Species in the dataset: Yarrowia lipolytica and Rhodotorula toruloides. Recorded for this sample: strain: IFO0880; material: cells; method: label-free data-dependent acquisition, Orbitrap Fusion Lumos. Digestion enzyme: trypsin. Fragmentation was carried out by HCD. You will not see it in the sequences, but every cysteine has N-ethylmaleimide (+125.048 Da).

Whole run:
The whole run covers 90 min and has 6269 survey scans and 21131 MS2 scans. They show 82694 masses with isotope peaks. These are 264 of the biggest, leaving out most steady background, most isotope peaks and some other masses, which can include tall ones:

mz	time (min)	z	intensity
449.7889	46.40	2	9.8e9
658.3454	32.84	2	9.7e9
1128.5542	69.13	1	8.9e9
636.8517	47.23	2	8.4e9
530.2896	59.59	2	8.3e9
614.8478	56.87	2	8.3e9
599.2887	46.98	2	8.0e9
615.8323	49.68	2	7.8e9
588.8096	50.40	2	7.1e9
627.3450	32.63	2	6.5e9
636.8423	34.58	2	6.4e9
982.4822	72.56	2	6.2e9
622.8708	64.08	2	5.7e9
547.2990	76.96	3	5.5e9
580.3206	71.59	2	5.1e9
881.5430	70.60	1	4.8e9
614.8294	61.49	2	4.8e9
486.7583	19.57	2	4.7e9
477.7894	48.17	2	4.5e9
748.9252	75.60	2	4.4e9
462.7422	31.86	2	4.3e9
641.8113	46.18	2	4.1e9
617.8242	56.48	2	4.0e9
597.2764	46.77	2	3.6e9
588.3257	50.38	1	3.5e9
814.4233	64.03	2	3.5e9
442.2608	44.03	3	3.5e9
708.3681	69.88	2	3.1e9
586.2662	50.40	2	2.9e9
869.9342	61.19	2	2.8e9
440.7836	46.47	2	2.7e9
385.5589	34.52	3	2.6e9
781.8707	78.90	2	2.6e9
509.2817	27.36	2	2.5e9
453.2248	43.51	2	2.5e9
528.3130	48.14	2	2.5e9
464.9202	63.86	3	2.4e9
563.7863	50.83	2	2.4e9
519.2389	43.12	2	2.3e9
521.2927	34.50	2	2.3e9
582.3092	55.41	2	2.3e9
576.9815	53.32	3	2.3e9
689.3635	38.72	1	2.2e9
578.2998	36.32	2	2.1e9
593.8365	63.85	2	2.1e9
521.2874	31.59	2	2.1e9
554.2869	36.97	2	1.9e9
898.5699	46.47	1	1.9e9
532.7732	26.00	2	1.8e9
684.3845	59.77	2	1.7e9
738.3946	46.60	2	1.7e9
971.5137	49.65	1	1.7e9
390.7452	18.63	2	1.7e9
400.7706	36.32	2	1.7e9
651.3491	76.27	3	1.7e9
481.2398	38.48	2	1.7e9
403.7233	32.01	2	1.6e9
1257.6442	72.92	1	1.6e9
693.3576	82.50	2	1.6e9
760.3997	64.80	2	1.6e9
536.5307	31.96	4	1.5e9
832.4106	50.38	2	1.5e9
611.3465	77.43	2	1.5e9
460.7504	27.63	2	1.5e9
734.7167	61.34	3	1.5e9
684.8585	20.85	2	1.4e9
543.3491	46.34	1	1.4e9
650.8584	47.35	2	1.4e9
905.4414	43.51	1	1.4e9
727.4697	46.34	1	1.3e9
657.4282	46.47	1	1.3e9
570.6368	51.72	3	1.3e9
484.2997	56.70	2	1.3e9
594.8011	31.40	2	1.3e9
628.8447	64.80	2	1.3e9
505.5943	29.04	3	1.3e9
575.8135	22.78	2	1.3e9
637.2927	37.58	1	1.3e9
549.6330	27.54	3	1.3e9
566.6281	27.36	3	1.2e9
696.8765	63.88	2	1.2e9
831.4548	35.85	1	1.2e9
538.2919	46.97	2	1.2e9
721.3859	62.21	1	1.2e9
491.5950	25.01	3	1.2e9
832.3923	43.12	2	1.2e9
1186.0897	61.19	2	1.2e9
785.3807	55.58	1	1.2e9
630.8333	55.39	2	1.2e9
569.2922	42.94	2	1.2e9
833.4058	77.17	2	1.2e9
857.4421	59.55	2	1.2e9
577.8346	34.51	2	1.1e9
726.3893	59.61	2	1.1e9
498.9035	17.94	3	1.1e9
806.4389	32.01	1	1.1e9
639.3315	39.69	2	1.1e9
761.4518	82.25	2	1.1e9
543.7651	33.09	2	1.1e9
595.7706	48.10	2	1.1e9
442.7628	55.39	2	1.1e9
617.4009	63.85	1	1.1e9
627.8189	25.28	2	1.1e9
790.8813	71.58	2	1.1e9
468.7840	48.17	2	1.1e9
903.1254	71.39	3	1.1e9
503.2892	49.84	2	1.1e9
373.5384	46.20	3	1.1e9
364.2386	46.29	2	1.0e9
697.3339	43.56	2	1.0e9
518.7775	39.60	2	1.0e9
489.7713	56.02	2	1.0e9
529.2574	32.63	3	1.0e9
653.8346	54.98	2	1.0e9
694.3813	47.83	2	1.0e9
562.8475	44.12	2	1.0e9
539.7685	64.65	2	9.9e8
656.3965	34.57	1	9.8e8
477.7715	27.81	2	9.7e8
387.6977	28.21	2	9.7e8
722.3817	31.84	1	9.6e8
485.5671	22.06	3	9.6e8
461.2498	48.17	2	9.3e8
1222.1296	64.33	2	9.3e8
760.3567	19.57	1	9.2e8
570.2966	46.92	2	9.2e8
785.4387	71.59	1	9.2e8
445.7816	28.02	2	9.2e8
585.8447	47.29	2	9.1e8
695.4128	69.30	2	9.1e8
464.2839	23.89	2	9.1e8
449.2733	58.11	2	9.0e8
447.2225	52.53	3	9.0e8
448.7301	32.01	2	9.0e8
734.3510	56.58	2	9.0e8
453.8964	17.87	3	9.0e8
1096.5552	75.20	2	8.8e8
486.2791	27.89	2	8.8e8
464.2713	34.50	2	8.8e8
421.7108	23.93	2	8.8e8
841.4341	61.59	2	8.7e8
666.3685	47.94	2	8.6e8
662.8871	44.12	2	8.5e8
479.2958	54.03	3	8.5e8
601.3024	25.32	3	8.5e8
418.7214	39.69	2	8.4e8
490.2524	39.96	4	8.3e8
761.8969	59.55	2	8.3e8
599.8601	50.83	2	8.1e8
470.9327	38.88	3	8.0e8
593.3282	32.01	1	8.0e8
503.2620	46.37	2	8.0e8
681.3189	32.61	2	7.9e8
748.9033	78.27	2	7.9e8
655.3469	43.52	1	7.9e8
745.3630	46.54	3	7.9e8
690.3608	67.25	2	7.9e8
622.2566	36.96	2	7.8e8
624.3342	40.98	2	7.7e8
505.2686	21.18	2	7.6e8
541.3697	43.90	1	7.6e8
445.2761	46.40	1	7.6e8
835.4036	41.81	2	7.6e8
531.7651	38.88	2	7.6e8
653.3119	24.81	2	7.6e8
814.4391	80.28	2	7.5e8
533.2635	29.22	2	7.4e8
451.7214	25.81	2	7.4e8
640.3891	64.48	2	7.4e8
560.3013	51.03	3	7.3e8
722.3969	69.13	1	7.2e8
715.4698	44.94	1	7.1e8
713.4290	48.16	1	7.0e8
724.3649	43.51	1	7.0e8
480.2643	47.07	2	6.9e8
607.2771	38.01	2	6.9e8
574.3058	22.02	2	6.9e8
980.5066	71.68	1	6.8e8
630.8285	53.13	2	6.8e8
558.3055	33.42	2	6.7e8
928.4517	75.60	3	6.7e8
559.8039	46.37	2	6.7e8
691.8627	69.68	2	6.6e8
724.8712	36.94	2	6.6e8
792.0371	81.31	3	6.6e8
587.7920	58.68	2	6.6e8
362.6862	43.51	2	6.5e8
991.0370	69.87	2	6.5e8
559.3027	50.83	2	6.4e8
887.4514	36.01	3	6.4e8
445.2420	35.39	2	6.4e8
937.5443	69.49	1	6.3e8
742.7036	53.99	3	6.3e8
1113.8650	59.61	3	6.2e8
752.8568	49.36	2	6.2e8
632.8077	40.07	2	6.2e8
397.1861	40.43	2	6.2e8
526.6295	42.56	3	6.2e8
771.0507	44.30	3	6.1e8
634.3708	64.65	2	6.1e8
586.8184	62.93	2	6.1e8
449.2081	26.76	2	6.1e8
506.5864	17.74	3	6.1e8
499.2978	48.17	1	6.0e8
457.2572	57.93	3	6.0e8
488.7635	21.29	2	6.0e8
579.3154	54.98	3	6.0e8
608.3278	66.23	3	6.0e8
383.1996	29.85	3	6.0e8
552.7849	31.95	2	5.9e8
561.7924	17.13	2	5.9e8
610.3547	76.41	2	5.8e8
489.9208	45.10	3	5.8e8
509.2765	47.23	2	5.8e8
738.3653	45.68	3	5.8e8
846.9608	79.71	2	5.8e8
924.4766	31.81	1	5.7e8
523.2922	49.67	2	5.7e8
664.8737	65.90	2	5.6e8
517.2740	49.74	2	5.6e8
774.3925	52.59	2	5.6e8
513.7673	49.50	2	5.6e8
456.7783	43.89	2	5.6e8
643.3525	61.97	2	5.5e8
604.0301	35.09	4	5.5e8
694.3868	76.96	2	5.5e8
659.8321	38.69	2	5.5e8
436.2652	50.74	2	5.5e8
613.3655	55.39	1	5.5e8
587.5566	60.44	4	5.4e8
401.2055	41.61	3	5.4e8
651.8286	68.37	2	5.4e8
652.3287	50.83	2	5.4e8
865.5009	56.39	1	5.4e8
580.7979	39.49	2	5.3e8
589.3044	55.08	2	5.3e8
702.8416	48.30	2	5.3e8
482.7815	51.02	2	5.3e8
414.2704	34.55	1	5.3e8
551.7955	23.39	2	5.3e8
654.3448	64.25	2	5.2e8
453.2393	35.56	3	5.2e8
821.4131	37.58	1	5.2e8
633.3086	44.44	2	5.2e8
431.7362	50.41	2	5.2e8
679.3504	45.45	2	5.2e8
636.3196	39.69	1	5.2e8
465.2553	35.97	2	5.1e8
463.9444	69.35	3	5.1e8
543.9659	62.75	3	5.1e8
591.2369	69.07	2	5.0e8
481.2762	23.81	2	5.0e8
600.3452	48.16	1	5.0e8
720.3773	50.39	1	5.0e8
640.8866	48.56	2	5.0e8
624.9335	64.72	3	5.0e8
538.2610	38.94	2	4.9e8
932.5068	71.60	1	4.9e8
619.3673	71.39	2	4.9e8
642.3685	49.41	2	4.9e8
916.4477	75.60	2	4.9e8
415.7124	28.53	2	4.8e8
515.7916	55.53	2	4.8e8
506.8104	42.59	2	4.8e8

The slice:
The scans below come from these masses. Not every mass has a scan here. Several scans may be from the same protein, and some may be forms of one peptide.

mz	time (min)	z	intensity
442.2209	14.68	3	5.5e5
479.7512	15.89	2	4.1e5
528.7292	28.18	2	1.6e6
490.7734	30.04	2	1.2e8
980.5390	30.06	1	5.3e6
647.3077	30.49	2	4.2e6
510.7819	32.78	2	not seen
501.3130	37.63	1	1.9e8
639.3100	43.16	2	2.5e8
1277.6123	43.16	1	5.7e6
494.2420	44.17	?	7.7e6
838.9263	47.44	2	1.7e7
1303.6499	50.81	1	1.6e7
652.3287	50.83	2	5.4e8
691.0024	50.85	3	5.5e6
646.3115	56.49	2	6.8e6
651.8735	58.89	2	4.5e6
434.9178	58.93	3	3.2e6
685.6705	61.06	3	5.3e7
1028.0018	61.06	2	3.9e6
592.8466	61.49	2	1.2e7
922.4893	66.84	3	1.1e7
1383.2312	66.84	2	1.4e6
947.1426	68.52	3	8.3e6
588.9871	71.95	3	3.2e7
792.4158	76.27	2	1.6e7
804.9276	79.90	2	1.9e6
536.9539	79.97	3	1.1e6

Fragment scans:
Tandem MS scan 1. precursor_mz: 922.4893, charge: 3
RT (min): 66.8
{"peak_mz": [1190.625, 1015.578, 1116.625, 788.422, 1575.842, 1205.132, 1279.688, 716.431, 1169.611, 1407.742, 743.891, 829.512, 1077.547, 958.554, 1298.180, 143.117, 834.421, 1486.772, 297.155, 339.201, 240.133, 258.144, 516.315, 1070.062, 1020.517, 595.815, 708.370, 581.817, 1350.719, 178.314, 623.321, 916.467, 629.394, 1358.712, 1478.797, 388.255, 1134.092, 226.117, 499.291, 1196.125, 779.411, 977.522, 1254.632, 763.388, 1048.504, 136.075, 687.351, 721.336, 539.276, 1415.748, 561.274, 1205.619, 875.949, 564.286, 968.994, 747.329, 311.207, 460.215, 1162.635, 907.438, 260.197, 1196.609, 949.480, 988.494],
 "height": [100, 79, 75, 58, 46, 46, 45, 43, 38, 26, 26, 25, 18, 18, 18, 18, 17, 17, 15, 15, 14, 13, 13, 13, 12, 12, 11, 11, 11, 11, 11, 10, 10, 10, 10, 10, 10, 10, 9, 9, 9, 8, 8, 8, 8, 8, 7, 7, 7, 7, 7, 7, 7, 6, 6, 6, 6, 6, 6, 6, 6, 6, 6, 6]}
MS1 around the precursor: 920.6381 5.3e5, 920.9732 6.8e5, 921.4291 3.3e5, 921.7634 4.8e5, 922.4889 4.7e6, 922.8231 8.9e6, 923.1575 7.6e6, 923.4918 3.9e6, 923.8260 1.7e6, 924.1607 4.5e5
Top candidate: GISVAAQNAHQLPAGAYTGEISLQQLK
Confidence: near certain, 99%
Protein: Triosephosphate isomerase (AAT19DRAFT_9300, A0A2T0A1U1)
Marked peaks:
mz,ion
136.075,immonium Y
143.117,a2
226.117,internal PAG
240.133,b3-H2O
258.144,b3
260.197,y2
297.155,internal PAGA
339.201,b4-H2O
388.255,y3
499.291,b6
516.315,y4
539.276,b11^2+
595.815,b12^2+
629.394,y5
708.370,b15^2+
716.431,y6
743.891,b16^2+
779.411,y15-H2O^2+
788.422,y15^2+
829.512,y7
875.949,b18^2+
949.480,b10
958.554,y8
977.522,y18^2+
1015.578,y9
1070.062,y20^2+
1077.547,b11
1116.625,y10
1134.092,y21^2+
1162.635,a12
1169.611,y22^2+
1190.625,b12
1196.125,y23-H2O^2+
1196.609,y23-NH3^2+
1205.132,y23^2+
1279.688,y11
1298.180,y25^2+
1350.719,y12
1358.712,b14
1407.742,y13
1415.748,b15
1478.797,y14
1486.772,b16
1575.842,y15

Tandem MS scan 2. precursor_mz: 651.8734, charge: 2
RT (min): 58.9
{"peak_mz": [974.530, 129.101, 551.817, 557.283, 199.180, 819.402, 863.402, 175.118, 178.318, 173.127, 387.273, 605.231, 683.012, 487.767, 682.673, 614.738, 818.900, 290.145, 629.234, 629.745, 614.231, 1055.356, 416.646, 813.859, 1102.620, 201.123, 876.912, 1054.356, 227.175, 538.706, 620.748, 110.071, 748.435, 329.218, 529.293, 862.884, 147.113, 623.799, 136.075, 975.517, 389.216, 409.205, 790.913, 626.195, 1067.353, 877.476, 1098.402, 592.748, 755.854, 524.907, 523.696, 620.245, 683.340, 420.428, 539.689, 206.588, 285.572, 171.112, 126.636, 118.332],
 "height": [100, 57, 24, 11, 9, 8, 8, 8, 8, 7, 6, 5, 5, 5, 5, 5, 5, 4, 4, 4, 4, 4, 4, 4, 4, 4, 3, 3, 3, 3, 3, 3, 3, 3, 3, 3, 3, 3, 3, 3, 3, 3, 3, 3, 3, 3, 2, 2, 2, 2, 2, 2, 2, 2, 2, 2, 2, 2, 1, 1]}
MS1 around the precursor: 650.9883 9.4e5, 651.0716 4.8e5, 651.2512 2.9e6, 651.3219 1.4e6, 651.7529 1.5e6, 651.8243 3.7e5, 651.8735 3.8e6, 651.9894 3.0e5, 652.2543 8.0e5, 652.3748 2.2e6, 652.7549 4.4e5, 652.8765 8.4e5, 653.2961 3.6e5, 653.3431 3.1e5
Top candidate: SLKPEFVDVIR
Confidence: near certain, 99%
Protein: Triosephosphate isomerase (AAT19DRAFT_9300, A0A2T0A1U1)
Marked peaks:
mz,ion
173.127,a2
175.118,y1
201.123,b2
329.218,b3
387.273,y3
487.767,y8^2+
551.817,y9^2+
748.435,y6
877.476,y7
974.530,y8
1102.620,y9

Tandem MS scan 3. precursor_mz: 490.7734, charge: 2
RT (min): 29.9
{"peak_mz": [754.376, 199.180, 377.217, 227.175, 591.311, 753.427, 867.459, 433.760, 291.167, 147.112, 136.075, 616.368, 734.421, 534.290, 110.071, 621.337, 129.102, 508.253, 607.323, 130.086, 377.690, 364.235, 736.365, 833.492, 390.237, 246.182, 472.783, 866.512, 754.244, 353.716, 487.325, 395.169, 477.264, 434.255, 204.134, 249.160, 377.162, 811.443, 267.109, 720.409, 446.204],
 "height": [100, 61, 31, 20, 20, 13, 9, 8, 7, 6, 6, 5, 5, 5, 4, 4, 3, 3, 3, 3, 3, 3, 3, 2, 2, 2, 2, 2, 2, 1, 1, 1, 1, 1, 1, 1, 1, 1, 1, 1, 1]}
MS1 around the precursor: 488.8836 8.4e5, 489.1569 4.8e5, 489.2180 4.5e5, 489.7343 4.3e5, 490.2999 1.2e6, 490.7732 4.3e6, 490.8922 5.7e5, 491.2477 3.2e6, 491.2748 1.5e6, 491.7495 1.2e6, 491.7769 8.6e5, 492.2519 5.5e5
Top candidate: IIYGGSVSGK
Confidence: near certain, 99%
Protein: Triosephosphate isomerase (AAT19DRAFT_9300, A0A2T0A1U1)
Marked peaks:
mz,ion
129.102,y1-H2O
130.086,y1-NH3
136.075,immonium Y
147.112,y1
199.180,a2
204.134,y2
227.175,b2
291.167,y3
377.690,y8^2+
390.237,b3
477.264,y5
534.290,y6
591.311,b6
736.365,y8-H2O
754.376,y8
867.459,y9

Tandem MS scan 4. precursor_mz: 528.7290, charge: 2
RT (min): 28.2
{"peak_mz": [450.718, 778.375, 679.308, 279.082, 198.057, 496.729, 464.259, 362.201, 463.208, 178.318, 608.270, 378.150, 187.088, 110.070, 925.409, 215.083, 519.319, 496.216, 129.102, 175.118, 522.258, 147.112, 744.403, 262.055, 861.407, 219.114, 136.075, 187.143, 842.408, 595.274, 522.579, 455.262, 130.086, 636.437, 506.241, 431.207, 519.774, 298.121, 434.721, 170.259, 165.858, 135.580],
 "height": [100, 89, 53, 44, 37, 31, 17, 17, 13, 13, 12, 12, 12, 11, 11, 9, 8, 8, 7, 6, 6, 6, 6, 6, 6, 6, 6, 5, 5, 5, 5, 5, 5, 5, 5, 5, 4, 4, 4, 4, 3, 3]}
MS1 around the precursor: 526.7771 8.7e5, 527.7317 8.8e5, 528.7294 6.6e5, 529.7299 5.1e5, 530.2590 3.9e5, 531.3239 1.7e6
Top candidate: MM[+15.9949]VAMDSGAK
Confidence: near certain, 98%
Protein: Histidine biosynthesis trifunctional protein (AAT19DRAFT_11646, A0A2S9ZW91)
Marked peaks:
mz,ion
129.102,y1-H2O
130.086,y1-NH3
147.112,y1
215.083,b2-CH4SO
279.082,b2
362.201,y4
378.150,b3
431.207,y9-CH4SO^2+
463.208,y9^2+
496.729,parent-CH4SO^2+
608.270,y6
679.308,y7
778.375,y8
861.407,y9-CH4SO
925.409,y9

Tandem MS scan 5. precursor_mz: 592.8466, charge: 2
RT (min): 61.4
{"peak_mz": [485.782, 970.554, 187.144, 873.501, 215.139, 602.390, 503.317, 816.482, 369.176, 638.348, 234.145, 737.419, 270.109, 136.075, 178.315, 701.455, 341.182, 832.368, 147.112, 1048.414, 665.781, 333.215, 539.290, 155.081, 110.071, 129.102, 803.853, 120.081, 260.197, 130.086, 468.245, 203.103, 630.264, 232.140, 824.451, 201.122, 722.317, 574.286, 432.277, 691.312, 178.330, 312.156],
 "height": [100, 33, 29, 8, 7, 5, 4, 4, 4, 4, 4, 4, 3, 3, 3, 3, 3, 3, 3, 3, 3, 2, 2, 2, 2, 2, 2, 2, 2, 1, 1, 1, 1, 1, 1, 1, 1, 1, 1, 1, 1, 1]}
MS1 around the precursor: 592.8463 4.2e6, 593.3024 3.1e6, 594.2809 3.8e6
Top candidate: TIPGDVVAVVSK
Confidence: near certain, 99%
Protein: a variant or close relative of RNA helicase (Rt10032_c01g0117, A0A511K6Y0)
Marked peaks:
mz,ion
129.102,y1-H2O
130.086,y1-NH3
147.112,y1
155.081,internal PG
187.144,a2
215.139,b2
234.145,y2
270.109,internal PGD
333.215,y3
369.176,internal PGDV
432.277,y4
468.245,internal PGDVV
485.782,y10^2+
503.317,y5
602.390,y6
701.455,y7
816.482,y8
873.501,y9
970.554,y10

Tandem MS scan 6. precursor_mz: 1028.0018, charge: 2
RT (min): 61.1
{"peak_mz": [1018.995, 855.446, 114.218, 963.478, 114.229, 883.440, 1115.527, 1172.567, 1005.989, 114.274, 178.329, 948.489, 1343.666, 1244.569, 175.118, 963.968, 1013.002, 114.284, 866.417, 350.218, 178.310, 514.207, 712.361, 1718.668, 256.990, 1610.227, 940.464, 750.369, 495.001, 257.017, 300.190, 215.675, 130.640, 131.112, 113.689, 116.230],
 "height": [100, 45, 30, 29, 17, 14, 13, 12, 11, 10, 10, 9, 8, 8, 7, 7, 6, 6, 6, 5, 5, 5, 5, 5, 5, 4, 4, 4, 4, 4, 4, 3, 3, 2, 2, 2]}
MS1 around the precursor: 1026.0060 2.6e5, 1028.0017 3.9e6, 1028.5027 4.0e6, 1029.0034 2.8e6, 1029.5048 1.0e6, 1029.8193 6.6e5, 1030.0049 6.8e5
Top candidate: ESEPIRVETMPGVVCQR
Confidence: near certain, 99%
Protein: Histidine biosynthesis trifunctional protein (AAT19DRAFT_11646, A0A2S9ZW91)
Marked peaks:
mz,ion
175.118,y1
514.207,y3-NH3
712.361,b6
750.369,y12^2+
855.446,y14^2+
866.417,y7-NH3
883.440,y7
940.464,b8
963.478,y16^2+
1018.995,parent-H2O^2+
1115.527,y9
1172.567,b10
1244.569,y10

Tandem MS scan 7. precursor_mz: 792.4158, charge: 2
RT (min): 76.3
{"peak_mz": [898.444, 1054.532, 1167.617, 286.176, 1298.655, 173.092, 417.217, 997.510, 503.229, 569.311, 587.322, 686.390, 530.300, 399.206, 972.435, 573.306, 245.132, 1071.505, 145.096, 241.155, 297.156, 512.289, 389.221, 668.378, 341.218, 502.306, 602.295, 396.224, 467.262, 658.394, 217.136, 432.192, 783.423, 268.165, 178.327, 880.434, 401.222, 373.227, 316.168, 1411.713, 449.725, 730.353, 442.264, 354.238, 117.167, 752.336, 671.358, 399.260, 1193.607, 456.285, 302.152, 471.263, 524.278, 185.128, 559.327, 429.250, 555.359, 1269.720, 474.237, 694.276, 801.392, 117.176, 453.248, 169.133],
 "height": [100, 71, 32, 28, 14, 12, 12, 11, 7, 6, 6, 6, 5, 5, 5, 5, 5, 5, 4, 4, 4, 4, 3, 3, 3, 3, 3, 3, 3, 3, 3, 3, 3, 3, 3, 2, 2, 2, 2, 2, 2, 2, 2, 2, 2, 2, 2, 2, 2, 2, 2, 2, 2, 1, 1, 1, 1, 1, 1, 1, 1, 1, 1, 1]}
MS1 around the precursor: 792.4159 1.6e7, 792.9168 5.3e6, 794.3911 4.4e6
Top candidate: TALMLGVPAQVAGCK
Confidence: near certain, 99%
Protein: Histidine biosynthesis trifunctional protein (AAT19DRAFT_11646, A0A2S9ZW91)
Marked peaks:
mz,ion
145.096,a2
173.092,b2
185.128,internal AL
217.136,internal LM-CO
245.132,internal LM
268.165,b3-H2O
286.176,b3
297.156,internal PAQ
302.152,internal MLG
316.168,internal ALM
389.221,a4
396.224,internal VPAQ
399.206,b4-H2O
401.222,internal MLGV
417.217,b4
429.250,internal ALML
432.192,y3
449.725,y8^2+
467.262,internal PAQVA
502.306,a5
503.229,y4
512.289,b5-H2O
524.278,internal PAQVAG
530.300,b5
559.327,a6
569.311,b6-H2O
587.322,b6
602.295,y5
658.394,a7
668.378,b7-H2O
686.390,b7
730.353,y6
801.392,y7
898.444,y8
997.510,y9
1054.532,y10
1167.617,y11
1298.655,y12

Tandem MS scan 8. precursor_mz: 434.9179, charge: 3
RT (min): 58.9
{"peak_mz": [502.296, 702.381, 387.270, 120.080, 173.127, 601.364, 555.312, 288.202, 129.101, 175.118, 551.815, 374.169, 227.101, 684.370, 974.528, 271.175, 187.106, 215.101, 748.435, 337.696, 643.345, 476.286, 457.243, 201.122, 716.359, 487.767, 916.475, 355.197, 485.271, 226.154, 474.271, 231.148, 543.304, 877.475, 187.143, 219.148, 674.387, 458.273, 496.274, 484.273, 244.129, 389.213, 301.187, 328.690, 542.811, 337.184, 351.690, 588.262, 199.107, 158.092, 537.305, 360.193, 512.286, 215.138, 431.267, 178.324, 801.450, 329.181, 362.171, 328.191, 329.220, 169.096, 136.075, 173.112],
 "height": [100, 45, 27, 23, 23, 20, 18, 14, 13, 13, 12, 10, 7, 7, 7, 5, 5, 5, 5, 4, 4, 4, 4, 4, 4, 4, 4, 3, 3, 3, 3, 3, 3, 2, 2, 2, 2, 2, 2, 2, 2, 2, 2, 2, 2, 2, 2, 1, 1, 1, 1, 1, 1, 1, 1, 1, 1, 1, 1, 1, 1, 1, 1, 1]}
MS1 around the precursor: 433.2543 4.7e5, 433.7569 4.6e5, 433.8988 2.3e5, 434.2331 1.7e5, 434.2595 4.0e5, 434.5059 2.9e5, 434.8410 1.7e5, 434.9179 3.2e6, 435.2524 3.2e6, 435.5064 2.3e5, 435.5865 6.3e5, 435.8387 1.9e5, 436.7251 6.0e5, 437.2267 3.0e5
Same neutral mass as scan 2, at another charge and at about the same time. Shared peaks include that scan's b3, y1, y3, y6, y7, y8, y8^2+ and y9^2+.
Top candidate: SLKPEFVDVIR
Confidence: near certain, 99%
Protein: Triosephosphate isomerase (AAT19DRAFT_9300, A0A2T0A1U1)
Marked peaks:
mz,ion
120.080,immonium F
158.092,y1-NH3
173.127,a2
175.118,y1
187.106,internal VD-CO
199.107,internal PE-CO
201.122,b2
215.101,internal VD
226.154,internal KP
227.101,internal PE
271.175,y2-NH3
288.202,y2
301.187,y5^2+
329.220,b3
337.184,internal KPE-H2O
351.690,b6^2+
355.197,internal KPE
362.171,internal FVD
374.169,internal PEF
387.270,y3
485.271,y4-NH3
487.767,y8^2+
502.296,y4
537.305,b5-H2O
542.811,y9-H2O^2+
543.304,y9-NH3^2+
551.815,y9^2+
555.312,b5
588.262,internal PEFVD
601.364,y5
674.387,a6
684.370,b6-H2O
702.381,b6
748.435,y6
801.450,b7
877.475,y7
916.475,b8
974.528,y8

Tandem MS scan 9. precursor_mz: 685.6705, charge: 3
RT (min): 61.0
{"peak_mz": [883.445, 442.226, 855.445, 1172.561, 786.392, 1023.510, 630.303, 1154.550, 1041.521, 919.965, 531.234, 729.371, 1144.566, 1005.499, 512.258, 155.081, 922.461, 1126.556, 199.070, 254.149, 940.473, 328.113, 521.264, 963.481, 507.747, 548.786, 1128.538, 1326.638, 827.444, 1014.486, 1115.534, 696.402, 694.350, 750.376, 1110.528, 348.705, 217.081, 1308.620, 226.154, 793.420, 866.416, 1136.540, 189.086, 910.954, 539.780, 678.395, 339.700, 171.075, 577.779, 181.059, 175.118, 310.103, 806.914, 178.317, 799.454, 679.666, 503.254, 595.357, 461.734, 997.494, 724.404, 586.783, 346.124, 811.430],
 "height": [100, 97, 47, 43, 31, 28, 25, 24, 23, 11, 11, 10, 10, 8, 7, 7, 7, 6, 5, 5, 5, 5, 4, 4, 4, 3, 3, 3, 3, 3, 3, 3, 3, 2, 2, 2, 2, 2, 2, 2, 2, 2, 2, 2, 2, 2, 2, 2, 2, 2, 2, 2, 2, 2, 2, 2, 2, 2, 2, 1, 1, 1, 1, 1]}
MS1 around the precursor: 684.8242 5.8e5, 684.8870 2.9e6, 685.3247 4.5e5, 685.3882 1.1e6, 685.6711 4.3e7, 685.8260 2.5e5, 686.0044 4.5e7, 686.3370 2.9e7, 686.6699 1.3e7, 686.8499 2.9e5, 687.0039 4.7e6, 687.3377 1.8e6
Same neutral mass as scan 6, at another charge and at about the same time. Recurring here: that scan's b8, b10, y1, y7, y9, y12^2+, y14^2+ and y16^2+.
Top candidate: ESEPIRVETMPGVVCQR
Confidence: near certain, 99%
Protein: Histidine biosynthesis trifunctional protein (AAT19DRAFT_11646, A0A2S9ZW91)
Marked peaks:
mz,ion
155.081,internal PG
175.118,y1
189.086,a2
199.070,b2-H2O
217.081,b2
254.149,internal PGV
328.113,b3-H2O
346.124,b3
442.226,y7^2+
461.734,b8-H2O^2+
507.747,y8^2+
512.258,b9-H2O^2+
521.264,b9^2+
531.234,y3
577.779,b10-H2O^2+
586.783,b10^2+
595.357,internal PIRVE
630.303,y4
679.666,parent-H2O^3+
694.350,b6-H2O
696.402,internal PIRVET
729.371,y5
750.376,y12^2+
786.392,y6
793.420,b7-H2O
806.914,y13^2+
811.430,b7
855.445,y14^2+
866.416,y7-NH3
883.445,y7
910.954,y15-H2O^2+
919.965,y15^2+
922.461,b8-H2O
940.473,b8
963.481,y16^2+
1014.486,y8
1023.510,b9-H2O
1041.521,b9
1115.534,y9
1144.566,a10
1154.550,b10-H2O
1172.561,b10
1308.620,b12-H2O
1326.638,b12

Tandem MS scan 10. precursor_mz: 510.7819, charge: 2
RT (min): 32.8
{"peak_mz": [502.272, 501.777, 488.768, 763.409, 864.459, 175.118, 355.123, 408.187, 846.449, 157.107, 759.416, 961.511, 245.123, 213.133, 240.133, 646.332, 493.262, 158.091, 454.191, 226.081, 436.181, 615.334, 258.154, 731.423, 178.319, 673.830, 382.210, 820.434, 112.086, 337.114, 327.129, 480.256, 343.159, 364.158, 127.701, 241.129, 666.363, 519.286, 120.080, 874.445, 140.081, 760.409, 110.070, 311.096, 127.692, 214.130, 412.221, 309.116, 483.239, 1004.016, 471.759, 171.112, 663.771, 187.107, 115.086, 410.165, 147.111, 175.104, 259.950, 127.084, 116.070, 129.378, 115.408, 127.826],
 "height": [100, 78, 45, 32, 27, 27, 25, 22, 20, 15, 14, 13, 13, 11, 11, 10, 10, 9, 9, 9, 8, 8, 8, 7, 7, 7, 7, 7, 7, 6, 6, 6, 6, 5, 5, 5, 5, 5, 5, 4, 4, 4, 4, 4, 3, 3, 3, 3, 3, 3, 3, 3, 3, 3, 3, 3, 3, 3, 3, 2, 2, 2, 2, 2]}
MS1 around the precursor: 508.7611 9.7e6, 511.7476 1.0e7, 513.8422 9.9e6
Top candidate: RTPFSGLSR
Confidence: near certain, 99%
Protein: RNA helicase (Rt10032_c01g0117, A0A511K6Y0)
Marked peaks:
mz,ion
112.086,immonium R-NH3
120.080,immonium F
157.107,y1-H2O
158.091,y1-NH3
171.112,internal GL
175.118,y1
241.129,b2-NH3
245.123,y2-NH3
258.154,b2
382.210,y7^2+
501.777,parent-H2O^2+
502.272,b4
519.286,y5
646.332,b6
666.363,y6
731.423,a7
759.416,b7
763.409,y7
846.449,b8
864.459,y8

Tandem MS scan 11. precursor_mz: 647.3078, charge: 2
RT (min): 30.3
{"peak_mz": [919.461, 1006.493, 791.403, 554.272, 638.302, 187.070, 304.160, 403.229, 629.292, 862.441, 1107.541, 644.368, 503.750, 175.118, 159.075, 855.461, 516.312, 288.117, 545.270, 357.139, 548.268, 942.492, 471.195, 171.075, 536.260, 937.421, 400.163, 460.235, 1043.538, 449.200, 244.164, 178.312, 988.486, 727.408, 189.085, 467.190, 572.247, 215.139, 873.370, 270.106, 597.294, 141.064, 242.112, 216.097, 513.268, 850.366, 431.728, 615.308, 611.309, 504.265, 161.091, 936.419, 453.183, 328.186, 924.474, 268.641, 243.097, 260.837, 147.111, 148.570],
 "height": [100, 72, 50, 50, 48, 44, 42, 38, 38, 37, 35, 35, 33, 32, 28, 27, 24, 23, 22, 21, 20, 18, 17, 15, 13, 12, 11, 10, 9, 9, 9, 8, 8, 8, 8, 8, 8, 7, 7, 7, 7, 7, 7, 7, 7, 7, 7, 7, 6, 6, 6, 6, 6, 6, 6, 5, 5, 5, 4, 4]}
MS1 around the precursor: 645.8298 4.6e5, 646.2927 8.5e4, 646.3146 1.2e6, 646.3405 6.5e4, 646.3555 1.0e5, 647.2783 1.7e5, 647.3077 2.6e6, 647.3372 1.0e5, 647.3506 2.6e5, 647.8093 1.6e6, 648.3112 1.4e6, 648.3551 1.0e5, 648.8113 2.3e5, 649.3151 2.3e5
Top candidate: GETSGAM[+15.9949]QLVER
Confidence: near certain, 99%
Protein: Histidine biosynthesis trifunctional protein (AAT19DRAFT_11646, A0A2S9ZW91)
Marked peaks:
mz,ion
159.075,a2
161.091,internal TS-CO
171.075,internal TS-H2O
175.118,y1
187.070,b2
189.085,internal TS
216.097,internal SGA
270.106,b3-H2O
288.117,b3
304.160,y2
357.139,b4-H2O
403.229,y3
431.728,y7^2+
460.235,y8^2+
503.750,y9^2+
516.312,y4
545.270,y10-H2O^2+
554.272,y10^2+
615.308,parent-CH4SO^2+
638.302,parent-H2O^2+
644.368,y5
727.408,y6-CH4SO
791.403,y6
855.461,y8-CH4SO
862.441,y7
873.370,b9-H2O
919.461,y8
942.492,y9-CH4SO
988.486,y9-H2O
1006.493,y9
1043.538,y10-CH4SO
1107.541,y10

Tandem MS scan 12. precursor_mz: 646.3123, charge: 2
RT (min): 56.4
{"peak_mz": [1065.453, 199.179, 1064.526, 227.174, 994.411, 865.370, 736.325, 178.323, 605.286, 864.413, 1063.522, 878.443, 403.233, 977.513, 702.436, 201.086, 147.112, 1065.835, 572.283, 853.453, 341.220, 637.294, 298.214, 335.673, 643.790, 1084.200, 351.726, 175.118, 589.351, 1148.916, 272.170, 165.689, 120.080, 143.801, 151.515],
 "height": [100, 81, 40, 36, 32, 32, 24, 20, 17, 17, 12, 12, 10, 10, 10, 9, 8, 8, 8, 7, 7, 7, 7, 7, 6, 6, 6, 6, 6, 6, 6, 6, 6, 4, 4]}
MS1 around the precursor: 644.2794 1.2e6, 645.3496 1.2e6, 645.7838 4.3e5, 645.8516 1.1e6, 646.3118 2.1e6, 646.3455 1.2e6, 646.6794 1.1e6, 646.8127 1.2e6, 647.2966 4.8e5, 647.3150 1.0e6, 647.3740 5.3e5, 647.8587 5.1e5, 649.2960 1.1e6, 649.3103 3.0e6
Top candidate: LLAEEMSDLDR
Confidence: near certain, 99%
Protein: Transcription initiation factor tfiid 55 kDa subunit (AAT19DRAFT_15330, A0A2T0A6X5)
Marked peaks:
mz,ion
175.118,y1
199.179,a2
201.086,internal AE
227.174,b2
298.214,b3
403.233,y3
605.286,y5
736.325,y6
865.370,y7
994.411,y8
1065.453,y9

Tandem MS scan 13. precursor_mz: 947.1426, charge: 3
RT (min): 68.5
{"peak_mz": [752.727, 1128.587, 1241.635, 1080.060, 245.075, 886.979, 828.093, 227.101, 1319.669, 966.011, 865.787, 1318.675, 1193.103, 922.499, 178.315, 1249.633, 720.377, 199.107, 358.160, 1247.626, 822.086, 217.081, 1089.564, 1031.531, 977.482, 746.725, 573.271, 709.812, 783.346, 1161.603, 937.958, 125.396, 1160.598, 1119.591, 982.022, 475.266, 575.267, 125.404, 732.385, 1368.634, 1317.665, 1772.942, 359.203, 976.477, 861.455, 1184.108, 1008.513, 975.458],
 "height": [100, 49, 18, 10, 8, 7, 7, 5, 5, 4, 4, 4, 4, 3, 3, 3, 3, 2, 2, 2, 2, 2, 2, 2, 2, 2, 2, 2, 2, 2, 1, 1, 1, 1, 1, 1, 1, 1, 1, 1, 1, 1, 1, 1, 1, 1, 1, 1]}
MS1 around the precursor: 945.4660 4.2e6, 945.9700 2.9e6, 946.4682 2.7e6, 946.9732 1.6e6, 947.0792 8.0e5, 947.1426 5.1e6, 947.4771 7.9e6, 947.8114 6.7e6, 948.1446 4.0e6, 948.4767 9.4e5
Top candidate: DELPEPPMSAPIVRPTTPSSPSTTGFK
Confidence: very likely, 90%
Protein: BY PROTMAP: gi|342321288|gb|EGU13222.1| zinc metalloprotease [Rhodotorula glutinis ATCC 204091] (FGENESH: predicted gene_9.365, A0A0K3CJR0)
Marked peaks:
mz,ion
199.107,internal PT
217.081,a2
227.101,internal PE
245.075,b2
358.160,b3
732.385,y14^2+
828.093,y24^3+
865.787,y25^3+
886.979,y17^2+
922.499,y18^2+
966.011,y19^2+
1008.513,y10
1031.531,y20^2+
1080.060,y21^2+
1119.591,y22-H2O^2+
1128.587,y22^2+
1184.108,y23-H2O^2+
1193.103,y23^2+
1241.635,y24^2+
1772.942,y17

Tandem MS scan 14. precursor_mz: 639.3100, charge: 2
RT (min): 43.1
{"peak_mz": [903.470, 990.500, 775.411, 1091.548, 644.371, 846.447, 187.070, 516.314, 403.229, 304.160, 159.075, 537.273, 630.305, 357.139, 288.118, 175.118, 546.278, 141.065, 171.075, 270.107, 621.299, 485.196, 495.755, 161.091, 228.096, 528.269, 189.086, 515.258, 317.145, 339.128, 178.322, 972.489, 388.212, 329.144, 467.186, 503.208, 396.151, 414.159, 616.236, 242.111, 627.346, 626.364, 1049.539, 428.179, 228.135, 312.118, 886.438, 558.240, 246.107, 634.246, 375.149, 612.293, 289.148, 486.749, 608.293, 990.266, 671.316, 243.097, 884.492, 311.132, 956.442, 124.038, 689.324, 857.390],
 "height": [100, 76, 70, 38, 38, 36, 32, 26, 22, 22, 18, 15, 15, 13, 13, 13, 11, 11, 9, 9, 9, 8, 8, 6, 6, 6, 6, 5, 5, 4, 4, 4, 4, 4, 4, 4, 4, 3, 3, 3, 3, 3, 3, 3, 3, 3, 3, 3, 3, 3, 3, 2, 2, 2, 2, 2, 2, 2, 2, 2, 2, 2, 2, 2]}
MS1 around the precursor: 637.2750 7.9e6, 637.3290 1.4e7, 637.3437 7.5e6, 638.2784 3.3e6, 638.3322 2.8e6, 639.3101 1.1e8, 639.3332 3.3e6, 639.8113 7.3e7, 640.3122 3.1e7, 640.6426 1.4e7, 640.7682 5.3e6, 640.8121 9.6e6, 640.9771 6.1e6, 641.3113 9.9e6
Compared with scan 11, the neutral mass is about 16.00 Da lighter. Recurring here: that scan's b2, b3, y1, y2, y3, y4 and y5. Shifted by that mass, divided by the ion's charge: scan 11's y6 to 775.411, y7 to 846.447, y8 to 903.470, y9 to 990.500, y9^2+ to 495.755.
Top candidate: GETSGAMQLVER
Confidence: near certain, 99%
Protein: Histidine biosynthesis trifunctional protein (AAT19DRAFT_11646, A0A2S9ZW91)
Marked peaks:
mz,ion
159.075,a2
161.091,internal TS-CO
171.075,internal TS-H2O
175.118,y1
187.070,b2
189.086,internal TS
228.096,internal TSG-H2O
246.107,internal TSG
270.107,b3-H2O
288.118,b3
304.160,y2
317.145,internal TSGA
357.139,b4-H2O
375.149,b4
388.212,y6^2+
403.229,y3
414.159,b5-H2O
485.196,b6-H2O
486.749,y9-H2O^2+
495.755,y9^2+
503.208,b6
516.314,y4
537.273,y10-H2O^2+
546.278,y10^2+
616.236,b7-H2O
626.364,y5-H2O
627.346,y5-NH3
630.305,parent-H2O^2+
634.246,b7
644.371,y5
775.411,y6
846.447,y7
886.438,y8-NH3
903.470,y8
956.442,b10-H2O
972.489,y9-H2O
990.500,y9
1091.548,y10

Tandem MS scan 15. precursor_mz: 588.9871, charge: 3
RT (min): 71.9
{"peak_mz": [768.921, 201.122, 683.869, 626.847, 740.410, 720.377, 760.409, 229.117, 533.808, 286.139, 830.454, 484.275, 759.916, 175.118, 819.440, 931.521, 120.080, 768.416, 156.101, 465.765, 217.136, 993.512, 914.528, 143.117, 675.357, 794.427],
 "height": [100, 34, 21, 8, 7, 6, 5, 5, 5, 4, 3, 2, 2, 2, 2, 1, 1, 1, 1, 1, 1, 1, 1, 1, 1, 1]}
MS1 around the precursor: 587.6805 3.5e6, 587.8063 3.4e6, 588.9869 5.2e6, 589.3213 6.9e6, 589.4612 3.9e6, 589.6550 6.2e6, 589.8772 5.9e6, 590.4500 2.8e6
Top candidate: DIGLNWVILGHSERR
Confidence: near certain, 99%
Protein: Triosephosphate isomerase (AAT19DRAFT_9300, A0A2T0A1U1)
Marked peaks:
mz,ion
175.118,y1
201.122,a2
229.117,b2
286.139,b3
484.275,y8^2+
533.808,y9^2+
626.847,y10^2+
675.357,y11-NH3^2+
683.869,y11^2+
740.410,y12^2+
759.916,y13-H2O^2+
760.409,y13-NH3^2+
768.921,y13^2+

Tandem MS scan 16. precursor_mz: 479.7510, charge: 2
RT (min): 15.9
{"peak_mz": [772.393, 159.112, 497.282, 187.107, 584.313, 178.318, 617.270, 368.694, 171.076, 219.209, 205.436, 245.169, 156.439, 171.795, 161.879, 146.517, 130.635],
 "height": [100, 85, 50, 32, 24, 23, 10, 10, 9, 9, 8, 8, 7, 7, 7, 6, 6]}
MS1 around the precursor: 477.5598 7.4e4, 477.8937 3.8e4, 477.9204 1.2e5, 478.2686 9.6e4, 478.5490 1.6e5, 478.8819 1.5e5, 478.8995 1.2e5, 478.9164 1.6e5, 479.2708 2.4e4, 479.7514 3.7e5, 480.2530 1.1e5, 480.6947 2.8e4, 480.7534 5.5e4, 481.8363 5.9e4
Top candidate: SVSTSPPQR
Confidence: likely, 75%
Protein: RNA helicase (Rt10032_c01g0117, A0A511K6Y0), if the peptide is right
Marked peaks:
mz,ion
159.112,a2
187.107,b2
497.282,y4
584.313,y5
772.393,y7

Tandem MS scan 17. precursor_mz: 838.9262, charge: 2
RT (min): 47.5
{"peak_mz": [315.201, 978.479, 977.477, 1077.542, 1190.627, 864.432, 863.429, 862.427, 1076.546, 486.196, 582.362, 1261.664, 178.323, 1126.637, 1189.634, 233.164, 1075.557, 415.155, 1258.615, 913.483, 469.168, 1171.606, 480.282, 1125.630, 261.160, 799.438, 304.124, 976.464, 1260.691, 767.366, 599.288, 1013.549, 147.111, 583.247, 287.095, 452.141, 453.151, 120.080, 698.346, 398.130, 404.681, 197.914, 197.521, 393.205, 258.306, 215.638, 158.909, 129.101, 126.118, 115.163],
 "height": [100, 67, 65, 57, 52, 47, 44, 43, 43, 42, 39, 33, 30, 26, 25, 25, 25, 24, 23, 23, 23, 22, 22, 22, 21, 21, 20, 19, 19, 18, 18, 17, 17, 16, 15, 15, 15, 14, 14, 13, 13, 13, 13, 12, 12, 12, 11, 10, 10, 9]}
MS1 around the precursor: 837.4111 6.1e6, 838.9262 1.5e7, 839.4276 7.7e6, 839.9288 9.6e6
Top candidate: LFGTSTTDNSAPAVPAK
Confidence: very likely, 85%
Protein: BY PROTMAP: gi|342321288|gb|EGU13222.1| zinc metalloprotease [Rhodotorula glutinis ATCC 204091] (FGENESH: predicted gene_9.365, A0A0K3CJR0)
Marked peaks:
mz,ion
120.080,immonium F
129.101,y1-H2O
147.111,y1
233.164,a2
261.160,b2
315.201,y3
582.362,y6
1171.606,y12
1258.615,y13

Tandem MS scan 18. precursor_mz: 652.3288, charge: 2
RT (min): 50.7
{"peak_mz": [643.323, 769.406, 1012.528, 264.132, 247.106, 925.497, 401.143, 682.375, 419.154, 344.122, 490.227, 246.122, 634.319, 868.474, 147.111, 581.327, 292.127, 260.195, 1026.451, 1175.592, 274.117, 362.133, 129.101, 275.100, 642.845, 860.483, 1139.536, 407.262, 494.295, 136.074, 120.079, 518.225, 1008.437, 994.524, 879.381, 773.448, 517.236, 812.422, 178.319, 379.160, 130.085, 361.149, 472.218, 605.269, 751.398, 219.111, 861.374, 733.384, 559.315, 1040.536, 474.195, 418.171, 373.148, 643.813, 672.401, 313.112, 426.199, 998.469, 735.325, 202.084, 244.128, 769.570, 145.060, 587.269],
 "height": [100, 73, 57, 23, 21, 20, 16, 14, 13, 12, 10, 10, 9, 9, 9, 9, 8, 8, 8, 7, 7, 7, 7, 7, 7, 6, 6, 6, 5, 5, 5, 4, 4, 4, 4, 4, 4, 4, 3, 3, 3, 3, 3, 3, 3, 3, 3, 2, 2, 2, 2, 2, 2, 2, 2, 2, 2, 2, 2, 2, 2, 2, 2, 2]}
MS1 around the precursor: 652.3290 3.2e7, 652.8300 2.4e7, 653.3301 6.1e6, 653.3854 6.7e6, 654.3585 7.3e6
Top candidate: QYSGVSTSSFLK
Confidence: near certain, 99%
Protein: Histidine biosynthesis trifunctional protein (AAT19DRAFT_11646, A0A2S9ZW91)
Marked peaks:
mz,ion
120.079,immonium F
129.101,y1-H2O
130.085,y1-NH3
136.074,immonium Y
145.060,internal SG
147.111,y1
244.128,internal SGV
260.195,y2
264.132,a2
274.117,b2-H2O
275.100,b2-NH3
292.127,b2
361.149,b3-H2O
362.133,b3-NH3
379.160,b3
407.262,y3
418.171,b4-H2O
419.154,b4-NH3
494.295,y4
517.236,b5-H2O
518.225,b5-NH3
581.327,y5
643.323,parent-H2O^2+
643.813,parent-NH3^2+
682.375,y6
751.398,y7-H2O
769.406,y7
868.474,y8
879.381,b9-H2O
925.497,y9
994.524,y10-H2O
1012.528,y10
1026.451,b10-H2O
1139.536,b11-H2O
1175.592,y11

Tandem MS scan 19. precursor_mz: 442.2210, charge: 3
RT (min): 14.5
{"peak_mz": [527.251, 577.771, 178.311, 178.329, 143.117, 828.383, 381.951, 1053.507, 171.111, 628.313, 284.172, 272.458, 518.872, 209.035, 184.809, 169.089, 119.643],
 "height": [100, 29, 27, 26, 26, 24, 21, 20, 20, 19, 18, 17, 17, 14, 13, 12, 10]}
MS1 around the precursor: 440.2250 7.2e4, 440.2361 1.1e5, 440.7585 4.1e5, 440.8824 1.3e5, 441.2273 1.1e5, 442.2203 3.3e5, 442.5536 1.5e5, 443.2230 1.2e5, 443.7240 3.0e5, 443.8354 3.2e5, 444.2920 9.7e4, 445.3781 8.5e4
Top candidate: VATPQQ[+0.9840]AQDTHK
Confidence: toss-up, 60%
Other possibilities: VATPQQAQ[+0.9840]DTHK (long shot, 15%); VATPQ[+0.9840]QAQDTHK (long shot, 5%)
Positional isomers that this scan does not fully resolve.
Protein: Triosephosphate isomerase (AAT19DRAFT_9300, A0A2T0A1U1), if the peptide is right
Marked peaks for the leading candidate:
mz,ion
143.117,a2
171.111,b2
284.172,y2
527.251,y9^2+
577.771,y10^2+
628.313,y5
828.383,y7
1053.507,y9

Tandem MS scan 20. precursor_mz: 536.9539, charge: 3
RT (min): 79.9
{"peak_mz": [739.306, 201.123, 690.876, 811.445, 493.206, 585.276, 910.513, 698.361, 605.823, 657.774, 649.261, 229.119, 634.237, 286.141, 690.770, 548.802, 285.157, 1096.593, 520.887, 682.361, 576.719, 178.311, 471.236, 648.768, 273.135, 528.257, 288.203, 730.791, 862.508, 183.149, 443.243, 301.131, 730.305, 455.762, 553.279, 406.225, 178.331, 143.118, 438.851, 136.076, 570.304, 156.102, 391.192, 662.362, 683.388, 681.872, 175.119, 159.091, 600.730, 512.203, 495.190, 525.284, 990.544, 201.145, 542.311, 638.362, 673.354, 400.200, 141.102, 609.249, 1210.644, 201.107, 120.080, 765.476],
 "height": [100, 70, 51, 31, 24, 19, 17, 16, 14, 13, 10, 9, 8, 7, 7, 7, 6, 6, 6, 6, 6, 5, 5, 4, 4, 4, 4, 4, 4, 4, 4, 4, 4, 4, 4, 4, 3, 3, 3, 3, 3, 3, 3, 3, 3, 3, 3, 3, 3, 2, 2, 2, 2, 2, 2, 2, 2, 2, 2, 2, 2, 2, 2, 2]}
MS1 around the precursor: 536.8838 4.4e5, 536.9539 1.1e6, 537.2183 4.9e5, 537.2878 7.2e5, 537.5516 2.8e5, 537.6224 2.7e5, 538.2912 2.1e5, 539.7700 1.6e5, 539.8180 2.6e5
Against scan 15, this peptide measures about 156.10 Da lighter. The peaks in common include scan 15's b2, b3 and y1. Shifted by that mass, divided by the ion's charge: scan 15's y8^2+ to 406.225 (y7^2+ here), y9^2+ to 455.762 (y8^2+ here), y10^2+ to 548.802 (y9^2+ here), y11^2+ to 605.823 (y10^2+ here), y12^2+ to 662.362 (y11^2+ here).
Top candidate: DIGLNWVILGHSER
Confidence: near certain, 99%
Protein: Triosephosphate isomerase (AAT19DRAFT_9300, A0A2T0A1U1)
Marked peaks:
mz,ion
159.091,immonium W
175.119,y1
201.123,a2
229.119,b2
273.135,internal NW-CO
285.157,internal GLN
286.141,b3
301.131,internal NW
391.192,y3
400.200,internal NWV
406.225,y7^2+
455.762,y8^2+
471.236,internal GLNW
528.257,y4
548.802,y9^2+
585.276,y5
605.823,y10^2+
662.362,y11^2+
681.872,y12-H2O^2+
682.361,y12-NH3^2+
690.876,y12^2+
698.361,y6
811.445,y7
910.513,y8
1096.593,y9
1210.644,y10

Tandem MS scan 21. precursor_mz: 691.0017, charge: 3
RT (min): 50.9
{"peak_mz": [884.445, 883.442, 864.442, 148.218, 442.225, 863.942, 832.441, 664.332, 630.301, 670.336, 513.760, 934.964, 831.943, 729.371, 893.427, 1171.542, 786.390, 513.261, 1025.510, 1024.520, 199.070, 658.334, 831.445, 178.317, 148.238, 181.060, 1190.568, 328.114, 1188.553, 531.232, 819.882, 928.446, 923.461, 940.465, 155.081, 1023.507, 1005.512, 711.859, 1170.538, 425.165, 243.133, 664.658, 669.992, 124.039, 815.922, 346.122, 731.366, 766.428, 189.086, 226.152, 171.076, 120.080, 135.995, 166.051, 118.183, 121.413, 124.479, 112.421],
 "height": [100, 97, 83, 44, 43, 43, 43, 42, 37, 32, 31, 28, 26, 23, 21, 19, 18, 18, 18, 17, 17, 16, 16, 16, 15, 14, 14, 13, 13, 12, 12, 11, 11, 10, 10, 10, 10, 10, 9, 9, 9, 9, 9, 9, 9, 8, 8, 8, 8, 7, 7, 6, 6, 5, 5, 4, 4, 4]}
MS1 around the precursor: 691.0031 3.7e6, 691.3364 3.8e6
Against scan 9, this peptide measures about 15.99 Da heavier. The peaks in common include that scan's b3, b8, y3, y4, y5, y6, y7 and y7^2+. Shifted by that mass: that scan's b10 to 1188.553.
Top candidate: ESEPIRVETM[+15.9949]PGVVCQR
Confidence: very likely, 90%
Protein: Histidine biosynthesis trifunctional protein (AAT19DRAFT_11646, A0A2S9ZW91)
Marked peaks:
mz,ion
189.086,a2
199.070,b2-H2O
328.114,b3-H2O
346.122,b3
425.165,b4-H2O
442.225,y7^2+
531.232,y3
630.301,y4
729.371,y5
786.390,y6
883.442,y7
884.445,y7 isotope
940.465,b8
1023.507,b9-H2O
1170.538,b10-H2O
1188.553,b10

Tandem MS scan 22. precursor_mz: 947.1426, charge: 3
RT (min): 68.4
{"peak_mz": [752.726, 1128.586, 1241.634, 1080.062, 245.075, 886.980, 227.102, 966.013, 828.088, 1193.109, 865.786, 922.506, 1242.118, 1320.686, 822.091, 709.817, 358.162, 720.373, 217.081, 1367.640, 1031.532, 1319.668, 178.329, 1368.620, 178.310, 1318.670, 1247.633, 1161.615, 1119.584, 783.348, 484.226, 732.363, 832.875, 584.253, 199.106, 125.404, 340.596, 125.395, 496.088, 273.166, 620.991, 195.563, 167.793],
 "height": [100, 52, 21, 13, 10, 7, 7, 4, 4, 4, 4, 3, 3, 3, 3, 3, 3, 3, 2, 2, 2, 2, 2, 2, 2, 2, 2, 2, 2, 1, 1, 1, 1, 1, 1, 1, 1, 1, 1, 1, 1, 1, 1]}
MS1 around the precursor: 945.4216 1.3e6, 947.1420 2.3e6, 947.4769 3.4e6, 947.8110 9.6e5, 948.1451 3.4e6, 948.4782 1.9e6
Same precursor as scan 13 and at about the same time. Recurring here: that scan's y19^2+, y20^2+, y21^2+, y22^2+, y23^2+, y24^2+, y24^3+ and y25^3+.
Top candidate: DELPEPPMSAPIVRPTTPSSPSTTGFK
Confidence: very likely, 90%
Protein: BY PROTMAP: gi|342321288|gb|EGU13222.1| zinc metalloprotease [Rhodotorula glutinis ATCC 204091] (FGENESH: predicted gene_9.365, A0A0K3CJR0)
Marked peaks:
mz,ion
199.106,internal PT
217.081,a2
227.102,internal PE
245.075,b2
358.162,b3
584.253,b5
828.088,y24^3+
865.786,y25^3+
886.980,y17^2+
922.506,y18^2+
966.013,y19^2+
1031.532,y20^2+
1080.062,y21^2+
1119.584,y22-H2O^2+
1128.586,y22^2+
1193.109,y23^2+
1241.634,y24^2+

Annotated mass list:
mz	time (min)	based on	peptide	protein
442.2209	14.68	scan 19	VATPQQ[+0.9840]AQDTHK (uncertain)	Triosephosphate isomerase (A0A2T0A1U1), if the peptide is right
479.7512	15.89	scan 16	SVSTSPPQR (uncertain)	RNA helicase (A0A511K6Y0), if the peptide is right
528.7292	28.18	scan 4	MM[+15.9949]VAMDSGAK	Histidine biosynthesis trifunctional protein (A0A2S9ZW91)
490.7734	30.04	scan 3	IIYGGSVSGK	Triosephosphate isomerase (A0A2T0A1U1)
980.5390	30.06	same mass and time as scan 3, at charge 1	IIYGGSVSGK	Triosephosphate isomerase (A0A2T0A1U1)
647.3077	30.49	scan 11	GETSGAM[+15.9949]QLVER	Histidine biosynthesis trifunctional protein (A0A2S9ZW91)
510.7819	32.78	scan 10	RTPFSGLSR	RNA helicase (A0A511K6Y0)
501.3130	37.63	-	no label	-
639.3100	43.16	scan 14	GETSGAMQLVER	Histidine biosynthesis trifunctional protein (A0A2S9ZW91)
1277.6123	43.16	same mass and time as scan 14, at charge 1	GETSGAMQLVER	Histidine biosynthesis trifunctional protein (A0A2S9ZW91)
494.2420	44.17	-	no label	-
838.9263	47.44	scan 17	LFGTSTTDNSAPAVPAK	BY PROTMAP: gi|342321288|gb|EGU13222.1| zinc metalloprotease [Rhodotorula glutinis ATCC 204091] (A0A0K3CJR0)
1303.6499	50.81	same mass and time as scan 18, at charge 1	QYSGVSTSSFLK	Histidine biosynthesis trifunctional protein (A0A2S9ZW91)
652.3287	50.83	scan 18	QYSGVSTSSFLK	Histidine biosynthesis trifunctional protein (A0A2S9ZW91)
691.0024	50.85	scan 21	ESEPIRVETM[+15.9949]PGVVCQR	Histidine biosynthesis trifunctional protein (A0A2S9ZW91)
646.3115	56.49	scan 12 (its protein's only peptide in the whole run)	LLAEEMSDLDR	Transcription initiation factor tfiid 55 kDa subunit (A0A2T0A6X5) (rests on one peptide)
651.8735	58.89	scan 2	SLKPEFVDVIR	Triosephosphate isomerase (A0A2T0A1U1)
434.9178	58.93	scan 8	SLKPEFVDVIR	Triosephosphate isomerase (A0A2T0A1U1)
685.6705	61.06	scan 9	ESEPIRVETMPGVVCQR	Histidine biosynthesis trifunctional protein (A0A2S9ZW91)
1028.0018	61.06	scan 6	ESEPIRVETMPGVVCQR	Histidine biosynthesis trifunctional protein (A0A2S9ZW91)
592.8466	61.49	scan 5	TIPGDVVAVVSK	a variant or close relative of RNA helicase (A0A511K6Y0)
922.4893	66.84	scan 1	GISVAAQNAHQLPAGAYTGEISLQQLK	Triosephosphate isomerase (A0A2T0A1U1)
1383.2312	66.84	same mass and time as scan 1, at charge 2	GISVAAQNAHQLPAGAYTGEISLQQLK	Triosephosphate isomerase (A0A2T0A1U1)
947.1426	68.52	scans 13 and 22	DELPEPPMSAPIVRPTTPSSPSTTGFK	BY PROTMAP: gi|342321288|gb|EGU13222.1| zinc metalloprotease [Rhodotorula glutinis ATCC 204091] (A0A0K3CJR0)
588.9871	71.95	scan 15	DIGLNWVILGHSERR	Triosephosphate isomerase (A0A2T0A1U1)
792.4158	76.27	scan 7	TALMLGVPAQVAGCK	Histidine biosynthesis trifunctional protein (A0A2S9ZW91)
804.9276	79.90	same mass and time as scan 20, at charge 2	DIGLNWVILGHSER	Triosephosphate isomerase (A0A2T0A1U1)
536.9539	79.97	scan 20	DIGLNWVILGHSER	Triosephosphate isomerase (A0A2T0A1U1)

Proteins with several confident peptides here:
- Scans 1, 2, 3, 8, 15 and 20: 5 peptides of Triosephosphate isomerase (AAT19DRAFT_9300, A0A2T0A1U1). These scans cover residues 58-99, 208-217 and 237-247 of its 259 residues. Scan 19 may belong here too.
- Scans 4, 6, 7, 9, 11, 14, 18 and 21: 5 peptides of Histidine biosynthesis trifunctional protein (AAT19DRAFT_11646, A0A2S9ZW91). These scans cover residues 246-257, 539-555, 577-591, 659-668 and 820-831 of its 878 residues.
- Scans 5 and 10: 2 peptides of RNA helicase (Rt10032_c01g0117, A0A511K6Y0) or of its close relatives. Scan 16 may belong here too.
- Scans 13, 17 and 22: 2 peptides of BY PROTMAP: gi|342321288|gb|EGU13222.1| zinc metalloprotease [Rhodotorula glutinis ATCC 204091] (FGENESH: predicted gene_9.365, A0A0K3CJR0). These scans cover residues 911-937 and 1038-1054 of its 1982 residues.